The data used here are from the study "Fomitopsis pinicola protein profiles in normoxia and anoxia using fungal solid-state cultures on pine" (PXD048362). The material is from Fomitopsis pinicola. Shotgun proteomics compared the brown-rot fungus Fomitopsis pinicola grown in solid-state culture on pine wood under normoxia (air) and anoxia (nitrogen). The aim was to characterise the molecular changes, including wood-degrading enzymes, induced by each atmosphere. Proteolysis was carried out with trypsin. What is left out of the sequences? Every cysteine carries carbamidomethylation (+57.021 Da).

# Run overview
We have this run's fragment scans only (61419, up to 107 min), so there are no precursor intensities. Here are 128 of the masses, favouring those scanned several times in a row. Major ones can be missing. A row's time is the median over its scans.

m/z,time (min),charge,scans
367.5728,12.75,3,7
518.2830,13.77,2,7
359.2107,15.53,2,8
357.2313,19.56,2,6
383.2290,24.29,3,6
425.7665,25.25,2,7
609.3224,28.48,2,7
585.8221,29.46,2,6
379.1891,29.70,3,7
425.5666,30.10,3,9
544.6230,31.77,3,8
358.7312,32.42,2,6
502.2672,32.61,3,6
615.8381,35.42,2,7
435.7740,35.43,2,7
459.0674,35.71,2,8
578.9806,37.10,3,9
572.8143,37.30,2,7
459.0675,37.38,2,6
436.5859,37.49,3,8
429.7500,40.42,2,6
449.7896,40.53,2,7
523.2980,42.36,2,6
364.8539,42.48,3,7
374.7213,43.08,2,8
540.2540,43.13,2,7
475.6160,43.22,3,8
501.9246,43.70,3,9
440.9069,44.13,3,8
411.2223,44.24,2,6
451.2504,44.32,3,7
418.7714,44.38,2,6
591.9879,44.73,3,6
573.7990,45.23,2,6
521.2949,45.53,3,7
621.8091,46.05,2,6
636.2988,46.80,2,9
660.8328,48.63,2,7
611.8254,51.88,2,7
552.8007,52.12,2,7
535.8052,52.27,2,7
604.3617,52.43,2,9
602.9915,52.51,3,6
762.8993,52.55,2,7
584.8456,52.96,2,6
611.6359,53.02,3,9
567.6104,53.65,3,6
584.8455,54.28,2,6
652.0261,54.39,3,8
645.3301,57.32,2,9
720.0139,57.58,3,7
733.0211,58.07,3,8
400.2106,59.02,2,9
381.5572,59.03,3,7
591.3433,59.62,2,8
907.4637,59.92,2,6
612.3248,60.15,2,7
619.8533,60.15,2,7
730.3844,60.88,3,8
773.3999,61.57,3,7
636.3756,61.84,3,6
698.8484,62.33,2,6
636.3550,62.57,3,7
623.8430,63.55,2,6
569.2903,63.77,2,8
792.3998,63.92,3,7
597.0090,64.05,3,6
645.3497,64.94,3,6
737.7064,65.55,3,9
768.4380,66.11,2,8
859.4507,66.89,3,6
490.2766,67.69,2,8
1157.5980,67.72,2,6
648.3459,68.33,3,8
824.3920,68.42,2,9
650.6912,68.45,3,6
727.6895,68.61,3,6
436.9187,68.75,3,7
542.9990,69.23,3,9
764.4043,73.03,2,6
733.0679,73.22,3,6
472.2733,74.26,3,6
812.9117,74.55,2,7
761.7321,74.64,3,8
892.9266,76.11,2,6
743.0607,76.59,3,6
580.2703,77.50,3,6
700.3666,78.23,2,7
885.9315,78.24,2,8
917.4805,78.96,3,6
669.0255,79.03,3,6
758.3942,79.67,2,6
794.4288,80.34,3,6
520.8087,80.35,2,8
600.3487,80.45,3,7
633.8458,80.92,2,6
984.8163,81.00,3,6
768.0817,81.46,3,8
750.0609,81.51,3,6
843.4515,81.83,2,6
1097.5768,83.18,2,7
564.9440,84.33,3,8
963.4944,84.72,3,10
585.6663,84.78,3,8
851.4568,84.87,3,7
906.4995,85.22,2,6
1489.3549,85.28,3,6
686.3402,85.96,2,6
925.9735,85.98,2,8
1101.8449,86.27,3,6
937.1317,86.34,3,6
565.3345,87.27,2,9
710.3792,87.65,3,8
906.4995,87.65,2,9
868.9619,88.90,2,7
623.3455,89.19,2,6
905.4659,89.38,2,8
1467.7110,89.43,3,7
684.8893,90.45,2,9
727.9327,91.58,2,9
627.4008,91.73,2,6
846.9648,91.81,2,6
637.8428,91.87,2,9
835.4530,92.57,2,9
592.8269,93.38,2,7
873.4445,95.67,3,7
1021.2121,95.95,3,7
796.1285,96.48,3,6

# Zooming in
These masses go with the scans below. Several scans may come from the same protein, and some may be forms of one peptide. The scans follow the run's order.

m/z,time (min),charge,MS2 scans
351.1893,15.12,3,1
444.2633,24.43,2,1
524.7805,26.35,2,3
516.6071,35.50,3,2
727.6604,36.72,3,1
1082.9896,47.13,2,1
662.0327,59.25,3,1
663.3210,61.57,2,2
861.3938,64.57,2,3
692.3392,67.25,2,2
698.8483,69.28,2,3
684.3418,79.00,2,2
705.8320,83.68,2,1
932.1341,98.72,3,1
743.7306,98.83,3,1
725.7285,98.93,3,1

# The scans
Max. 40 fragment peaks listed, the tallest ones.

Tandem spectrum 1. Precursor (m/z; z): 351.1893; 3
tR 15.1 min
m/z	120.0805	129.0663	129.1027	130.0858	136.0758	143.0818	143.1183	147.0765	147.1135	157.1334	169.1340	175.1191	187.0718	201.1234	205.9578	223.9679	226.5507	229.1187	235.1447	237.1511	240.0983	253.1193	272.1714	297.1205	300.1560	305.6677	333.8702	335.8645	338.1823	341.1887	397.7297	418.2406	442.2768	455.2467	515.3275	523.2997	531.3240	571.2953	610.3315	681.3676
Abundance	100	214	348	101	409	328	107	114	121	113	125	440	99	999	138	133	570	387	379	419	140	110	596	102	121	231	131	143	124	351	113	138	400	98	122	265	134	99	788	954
Putative IDs:
  AADLASGKYR (75%)
Annotated peaks:
136.0758 → Y immonium
143.0818 → b(2)
175.1191 → y(1)
240.0983 → b(3)-H2O
300.1560 → int. ADL
305.6677 → y(5)²⁺
338.1823 → y(2)
341.1887 → y(6)²⁺
397.7297 → y(7)²⁺
455.2467 → y(8)²⁺
523.2997 → y(4)
610.3315 → y(5)
681.3676 → y(6)

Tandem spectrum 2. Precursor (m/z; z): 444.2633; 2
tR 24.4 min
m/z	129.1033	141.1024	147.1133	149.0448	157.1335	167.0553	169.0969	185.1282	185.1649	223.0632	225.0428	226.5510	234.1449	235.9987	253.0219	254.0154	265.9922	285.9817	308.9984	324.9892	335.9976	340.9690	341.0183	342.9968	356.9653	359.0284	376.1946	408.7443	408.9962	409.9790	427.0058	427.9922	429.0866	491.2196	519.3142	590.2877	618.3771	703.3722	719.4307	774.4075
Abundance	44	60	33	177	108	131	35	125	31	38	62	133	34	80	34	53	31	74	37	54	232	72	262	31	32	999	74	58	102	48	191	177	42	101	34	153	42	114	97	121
Putative IDs:
  APTVTSALK (90%)
Annotated peaks:
129.1033 → y(1)-H2O
141.1024 → a(2)
147.1133 → y(1)
169.0969 → b(2)
408.7443 → y(8)²⁺
519.3142 → y(5)
618.3771 → y(6)
719.4307 → y(7)

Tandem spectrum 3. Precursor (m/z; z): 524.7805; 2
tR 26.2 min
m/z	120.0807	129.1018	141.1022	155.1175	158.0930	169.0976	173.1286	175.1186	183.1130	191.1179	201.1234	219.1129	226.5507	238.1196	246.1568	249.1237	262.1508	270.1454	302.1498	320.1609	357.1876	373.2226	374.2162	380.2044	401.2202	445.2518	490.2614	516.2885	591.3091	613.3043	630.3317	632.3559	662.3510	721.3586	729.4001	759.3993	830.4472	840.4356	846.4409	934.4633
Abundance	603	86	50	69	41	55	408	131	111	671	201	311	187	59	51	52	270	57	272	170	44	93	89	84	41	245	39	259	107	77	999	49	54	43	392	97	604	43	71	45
Putative IDs:
  AFTVNAAQAR (99%)
Annotated peaks:
120.0807 → F immonium
158.0930 → y(1)-NH3
173.1286 → int. TV-CO
175.1186 → y(1)
183.1130 → int. TV-H2O
191.1179 → a(2)
201.1234 → int. TV
219.1129 → b(2)
246.1568 → y(2)
249.1237 → int. FT
302.1498 → b(3)-H2O
320.1609 → b(3)
357.1876 → y(3)-NH3
374.2162 → y(3)
401.2202 → b(4)-H2O
445.2518 → y(4)
516.2885 → y(5)
613.3043 → y(6)-NH3
630.3317 → y(6)
729.4001 → y(7)
830.4472 → y(8)

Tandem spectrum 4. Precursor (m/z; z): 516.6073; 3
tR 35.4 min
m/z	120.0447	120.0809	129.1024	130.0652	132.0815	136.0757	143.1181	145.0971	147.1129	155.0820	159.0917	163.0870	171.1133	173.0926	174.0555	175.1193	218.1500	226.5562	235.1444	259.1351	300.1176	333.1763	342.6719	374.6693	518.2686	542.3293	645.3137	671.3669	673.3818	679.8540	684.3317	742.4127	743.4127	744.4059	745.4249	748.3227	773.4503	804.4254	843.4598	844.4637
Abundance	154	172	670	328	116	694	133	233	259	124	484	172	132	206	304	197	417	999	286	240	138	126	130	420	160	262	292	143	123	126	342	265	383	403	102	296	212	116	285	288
Putative IDs:
  ATQFLKDVGAPSDAK (99%)
Annotated peaks:
120.0809 → F immonium
129.1024 → y(1)-H2O
145.0971 → a(2)
147.1129 → y(1)
155.0820 → b(2)-H2O
173.0926 → b(2)
218.1500 → y(2)
259.1351 → y(5)²⁺
300.1176 → int. PSD
333.1763 → y(3)
645.3137 → y(7)
679.8540 → y(13)-NH3²⁺
804.4254 → b(7)

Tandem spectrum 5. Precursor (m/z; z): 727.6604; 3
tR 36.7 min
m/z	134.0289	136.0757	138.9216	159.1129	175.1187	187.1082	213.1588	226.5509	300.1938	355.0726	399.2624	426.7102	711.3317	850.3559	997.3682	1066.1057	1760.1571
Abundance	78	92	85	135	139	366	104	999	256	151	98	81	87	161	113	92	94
Putative IDs:
  SVLVVGSDAGNNAM(ox)GANGCTDR (90%)
Annotated peaks:
159.1129 → a(2)
175.1187 → y(1)
187.1082 → b(2)
213.1588 → int. VL
300.1938 → b(3)
399.2624 → b(4)
850.3559 → y(8)
997.3682 → y(9)

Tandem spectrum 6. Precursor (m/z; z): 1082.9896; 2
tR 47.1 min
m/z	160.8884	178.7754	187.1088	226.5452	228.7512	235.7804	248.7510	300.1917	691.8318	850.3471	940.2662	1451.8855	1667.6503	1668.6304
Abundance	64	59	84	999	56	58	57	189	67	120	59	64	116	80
Relative to scan 5, the neutral mass is about 15.99 Da lighter. Shared peaks include that scan's b(2), b(3) and y(8).
Putative IDs:
  SVLVVGSDAGNNAMGANGCTDR (60%)
Annotated peaks:
187.1088 → b(2)
300.1917 → b(3)
850.3471 → y(8)
1667.6503 → y(17)

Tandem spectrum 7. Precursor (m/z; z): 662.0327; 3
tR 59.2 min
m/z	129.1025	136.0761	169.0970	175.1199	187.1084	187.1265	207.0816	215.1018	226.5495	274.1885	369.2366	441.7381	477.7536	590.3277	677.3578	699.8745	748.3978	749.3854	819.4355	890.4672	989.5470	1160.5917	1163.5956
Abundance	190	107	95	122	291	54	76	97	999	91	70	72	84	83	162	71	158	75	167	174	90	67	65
Putative IDs:
  DVTSIKHTIVAAASSSGLAR (90%)
Annotated peaks:
175.1199 → y(1)
187.1084 → a(2)
215.1018 → b(2)
441.7381 → b(8)²⁺
590.3277 → y(6)
677.3578 → y(7)
748.3978 → y(8)
819.4355 → y(9)
890.4672 → y(10)
989.5470 → y(11)

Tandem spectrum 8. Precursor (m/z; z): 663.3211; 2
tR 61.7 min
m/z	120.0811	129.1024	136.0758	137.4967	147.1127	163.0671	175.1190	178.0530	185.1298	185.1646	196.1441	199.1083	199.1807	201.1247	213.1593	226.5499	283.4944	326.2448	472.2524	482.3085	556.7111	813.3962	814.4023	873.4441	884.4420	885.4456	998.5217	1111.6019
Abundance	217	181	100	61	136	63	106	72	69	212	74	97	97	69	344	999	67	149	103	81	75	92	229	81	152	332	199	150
Putative IDs: not identified

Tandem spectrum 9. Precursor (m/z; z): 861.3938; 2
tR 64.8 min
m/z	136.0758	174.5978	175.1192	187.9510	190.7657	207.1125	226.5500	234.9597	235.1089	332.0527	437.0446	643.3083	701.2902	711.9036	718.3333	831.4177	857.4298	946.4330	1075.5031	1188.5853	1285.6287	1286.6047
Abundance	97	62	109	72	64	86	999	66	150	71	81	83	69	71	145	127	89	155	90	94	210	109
Putative IDs:
  YASDPLEDLSAGPACR (99%)
Annotated peaks:
136.0758 → Y immonium
175.1192 → y(1)
207.1125 → a(2)
235.1089 → b(2)
643.3083 → y(12)²⁺
718.3333 → y(7)
831.4177 → y(8)
946.4330 → y(9)
1075.5031 → y(10)
1188.5853 → y(11)
1285.6287 → y(12)

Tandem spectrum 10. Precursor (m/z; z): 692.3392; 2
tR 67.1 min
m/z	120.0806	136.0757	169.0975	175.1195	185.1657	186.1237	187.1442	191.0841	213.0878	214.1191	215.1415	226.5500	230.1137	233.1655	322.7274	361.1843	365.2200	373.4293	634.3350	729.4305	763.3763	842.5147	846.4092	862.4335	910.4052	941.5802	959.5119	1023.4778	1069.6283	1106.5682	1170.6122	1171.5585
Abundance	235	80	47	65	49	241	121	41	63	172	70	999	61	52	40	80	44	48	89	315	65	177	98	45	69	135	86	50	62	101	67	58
Putative IDs:
  NVFLM(ox)EATWTR (99%)
Annotated peaks:
120.0806 → F immonium
175.1195 → y(1)
186.1237 → a(2)
214.1191 → b(2)
361.1843 → b(3)
634.3350 → y(5)
763.3763 → y(6)
846.4092 → y(7)-CH4SO
910.4052 → y(7)
1023.4778 → y(8)
1106.5682 → y(9)-CH4SO

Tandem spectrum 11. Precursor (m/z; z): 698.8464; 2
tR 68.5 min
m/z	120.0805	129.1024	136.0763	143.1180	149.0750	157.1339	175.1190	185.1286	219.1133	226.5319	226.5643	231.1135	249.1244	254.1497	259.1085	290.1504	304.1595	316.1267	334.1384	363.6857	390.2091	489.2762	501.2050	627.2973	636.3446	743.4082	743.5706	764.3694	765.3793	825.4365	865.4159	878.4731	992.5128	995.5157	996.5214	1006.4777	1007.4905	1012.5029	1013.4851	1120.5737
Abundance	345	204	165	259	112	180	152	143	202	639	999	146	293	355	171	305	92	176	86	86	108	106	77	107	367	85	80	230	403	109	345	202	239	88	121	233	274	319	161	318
Putative IDs:
  EFGANLEFVTNR (99%)
Annotated peaks:
120.0805 → F immonium
175.1190 → y(1)
249.1244 → a(2)
259.1085 → b(2)-H2O
316.1267 → b(3)-H2O
334.1384 → b(3)
390.2091 → y(3)
489.2762 → y(4)
501.2050 → b(5)-H2O
636.3446 → y(5)
765.3793 → y(6)
878.4731 → y(7)
992.5128 → y(8)
1007.4905 → b(9)
1120.5737 → y(10)

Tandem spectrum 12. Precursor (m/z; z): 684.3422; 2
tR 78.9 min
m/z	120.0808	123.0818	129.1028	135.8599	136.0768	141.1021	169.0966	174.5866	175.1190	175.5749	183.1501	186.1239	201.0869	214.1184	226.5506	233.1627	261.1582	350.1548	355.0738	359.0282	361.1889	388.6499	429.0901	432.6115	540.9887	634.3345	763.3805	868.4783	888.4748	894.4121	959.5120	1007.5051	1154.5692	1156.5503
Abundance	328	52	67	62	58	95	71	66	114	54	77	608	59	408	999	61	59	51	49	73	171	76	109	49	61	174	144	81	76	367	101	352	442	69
Against scan 10, the neutral mass is about 15.99 Da lighter. Shared peaks include that scan's b(2), b(3), y(1), y(5) and y(6). Moved by the same mass: that scan's y(7) to 894.4121, y(8) to 1007.5051.
Putative IDs:
  NVFLMEATWTR (99%)
Annotated peaks:
120.0808 → F immonium
175.1190 → y(1)
186.1239 → a(2)
201.0869 → int. EA
214.1184 → b(2)
361.1889 → b(3)
634.3345 → y(5)
763.3805 → y(6)
894.4121 → y(7)
1007.5051 → y(8)
1154.5692 → y(9)

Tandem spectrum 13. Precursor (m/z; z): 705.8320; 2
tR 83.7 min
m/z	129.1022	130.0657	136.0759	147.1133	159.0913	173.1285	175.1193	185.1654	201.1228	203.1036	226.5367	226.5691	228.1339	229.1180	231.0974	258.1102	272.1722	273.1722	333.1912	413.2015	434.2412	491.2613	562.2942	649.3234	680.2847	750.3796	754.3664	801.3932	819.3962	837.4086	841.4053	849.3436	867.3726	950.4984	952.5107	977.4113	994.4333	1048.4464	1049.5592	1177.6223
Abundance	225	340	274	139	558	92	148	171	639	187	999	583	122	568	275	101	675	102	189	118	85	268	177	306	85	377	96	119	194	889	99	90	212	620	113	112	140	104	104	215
Putative IDs:
  TELSLSDMFDPR (90%)
Annotated peaks:
175.1193 → y(1)
203.1036 → a(2)
231.0974 → b(2)
272.1722 → y(2)
413.2015 → b(4)-H2O
849.3436 → y(7)-H2O
867.3726 → y(7)

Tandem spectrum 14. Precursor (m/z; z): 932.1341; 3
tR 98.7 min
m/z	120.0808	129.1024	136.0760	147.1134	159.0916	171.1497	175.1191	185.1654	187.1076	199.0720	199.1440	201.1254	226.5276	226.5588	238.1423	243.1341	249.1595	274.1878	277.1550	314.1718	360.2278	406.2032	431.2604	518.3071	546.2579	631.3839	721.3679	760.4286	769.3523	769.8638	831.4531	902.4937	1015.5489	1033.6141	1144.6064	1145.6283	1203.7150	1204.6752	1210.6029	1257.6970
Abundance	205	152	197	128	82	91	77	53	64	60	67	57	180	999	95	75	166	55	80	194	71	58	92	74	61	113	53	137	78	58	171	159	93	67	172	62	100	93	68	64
Putative IDs:
  VVDVSYGGENGFNQAIELAAESLANVK (90%)
Annotated peaks:
120.0808 → F immonium
129.1024 → y(1)-H2O
136.0760 → Y immonium
147.1134 → y(1)
171.1497 → a(2)
199.1440 → b(2)
314.1718 → b(3)
360.2278 → y(3)
431.2604 → y(4)
631.3839 → y(6)
760.4286 → y(7)
831.4531 → y(8)
902.4937 → y(9)
1144.6064 → y(11)
1257.6970 → y(12)

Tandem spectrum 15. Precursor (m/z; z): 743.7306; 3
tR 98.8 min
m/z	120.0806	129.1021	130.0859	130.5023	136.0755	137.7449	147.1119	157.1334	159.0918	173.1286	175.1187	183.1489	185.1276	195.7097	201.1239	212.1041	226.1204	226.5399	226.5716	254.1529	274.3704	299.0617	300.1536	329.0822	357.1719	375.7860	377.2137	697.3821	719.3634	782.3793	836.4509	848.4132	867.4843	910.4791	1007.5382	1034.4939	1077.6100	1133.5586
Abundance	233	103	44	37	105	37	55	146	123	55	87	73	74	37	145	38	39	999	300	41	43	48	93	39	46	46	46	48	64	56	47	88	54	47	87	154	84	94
Putative IDs:
  ALDLGAVETLIVWENLDTTR (90%)
Annotated peaks:
157.1334 → a(2)
159.0918 → W immonium
175.1187 → y(1)
185.1276 → b(2)
300.1536 → b(3)
377.2137 → y(3)
719.3634 → y(6)
848.4132 → y(7)
1034.4939 → y(8)
1133.5586 → y(9)

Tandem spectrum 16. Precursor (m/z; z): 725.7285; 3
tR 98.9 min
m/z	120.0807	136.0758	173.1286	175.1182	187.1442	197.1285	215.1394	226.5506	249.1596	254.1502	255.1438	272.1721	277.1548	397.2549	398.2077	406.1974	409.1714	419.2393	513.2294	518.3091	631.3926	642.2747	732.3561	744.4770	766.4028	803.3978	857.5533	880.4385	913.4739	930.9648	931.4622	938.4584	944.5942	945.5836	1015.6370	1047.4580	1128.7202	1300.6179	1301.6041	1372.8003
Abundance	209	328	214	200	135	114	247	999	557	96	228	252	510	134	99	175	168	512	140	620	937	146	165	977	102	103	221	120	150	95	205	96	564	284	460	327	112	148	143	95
Putative IDs:
  IYEPTGAADELASILLVFPR (99%)
Annotated peaks:
120.0807 → F immonium
136.0758 → Y immonium
175.1182 → y(1)
249.1596 → a(2)
255.1438 → y(2)-NH3
272.1721 → y(2)
277.1548 → b(2)
406.1974 → b(3)
419.2393 → y(3)
513.2294 → int. PTGAAD
518.3091 → y(4)
631.3926 → y(5)
732.3561 → b(7)
744.4770 → y(6)
803.3978 → b(8)
857.5533 → y(7)
944.5942 → y(8)
1015.6370 → y(9)
1047.4580 → b(10)
1128.7202 → y(10)
1300.6179 → b(13)-H2O

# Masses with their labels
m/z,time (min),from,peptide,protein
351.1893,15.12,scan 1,AADLASGKYR (uncertain),-
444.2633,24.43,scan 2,APTVTSALK,"D-xylose 1-dehydrogenase (NADP(+), D-xylono-1,5-lactone-forming) (S8G5G5)"
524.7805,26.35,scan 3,AFTVNAAQAR,"D-xylose 1-dehydrogenase (NADP(+), D-xylono-1,5-lactone-forming) (S8G5G5)"
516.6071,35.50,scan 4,ATQFLKDVGAPSDAK,"D-xylose 1-dehydrogenase (NADP(+), D-xylono-1,5-lactone-forming) (S8G5G5)"
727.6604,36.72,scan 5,SVLVVGSDAGNNAM(ox)GANGCTDR,beta-glucosidase (S8DS52)
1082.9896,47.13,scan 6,SVLVVGSDAGNNAMGANGCTDR (uncertain),"beta-glucosidase (S8DS52), if the peptide is right"
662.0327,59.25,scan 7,DVTSIKHTIVAAASSSGLAR,"D-xylose 1-dehydrogenase (NADP(+), D-xylono-1,5-lactone-forming) (S8G5G5)"
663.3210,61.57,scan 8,not assigned,-
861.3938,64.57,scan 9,YASDPLEDLSAGPACR,"D-xylose 1-dehydrogenase (NADP(+), D-xylono-1,5-lactone-forming) (S8G5G5)"
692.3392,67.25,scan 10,NVFLM(ox)EATWTR,"D-xylose 1-dehydrogenase (NADP(+), D-xylono-1,5-lactone-forming) (S8G5G5)"
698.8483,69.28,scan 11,EFGANLEFVTNR,eRF1/Pelota-like N-terminal domain-containing protein (S8FP44)
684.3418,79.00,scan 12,NVFLMEATWTR,"D-xylose 1-dehydrogenase (NADP(+), D-xylono-1,5-lactone-forming) (S8G5G5)"
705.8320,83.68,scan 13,TELSLSDMFDPR,eRF1/Pelota-like N-terminal domain-containing protein (S8FP44)
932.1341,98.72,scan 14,VVDVSYGGENGFNQAIELAAESLANVK,eRF1/Pelota-like N-terminal domain-containing protein (S8FP44)
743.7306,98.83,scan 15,ALDLGAVETLIVWENLDTTR,eRF1/Pelota-like N-terminal domain-containing protein (S8FP44)
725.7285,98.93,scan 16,IYEPTGAADELASILLVFPR,"D-xylose 1-dehydrogenase (NADP(+), D-xylono-1,5-lactone-forming) (S8G5G5)"

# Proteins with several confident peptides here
- Scans 2, 3, 4, 7, 9, 10, 12 and 16: 7 peptides of D-xylose 1-dehydrogenase (NADP(+), D-xylono-1,5-lactone-forming) (FOMPIDRAFT_153473, S8G5G5, Fomitopsis schrenkii). These scans cover residues 33-67, 112-121, 131-141, 221-249 and 265-280 of its 399 residues.
- Scans 11, 13, 14 and 15: 4 peptides of eRF1/Pelota-like N-terminal domain-containing protein (FOMPIDRAFT_1023889, S8FP44, Fomitopsis schrenkii). These scans cover residues 232-243, 251-277, 309-328 and 382-393 of its 438 residues.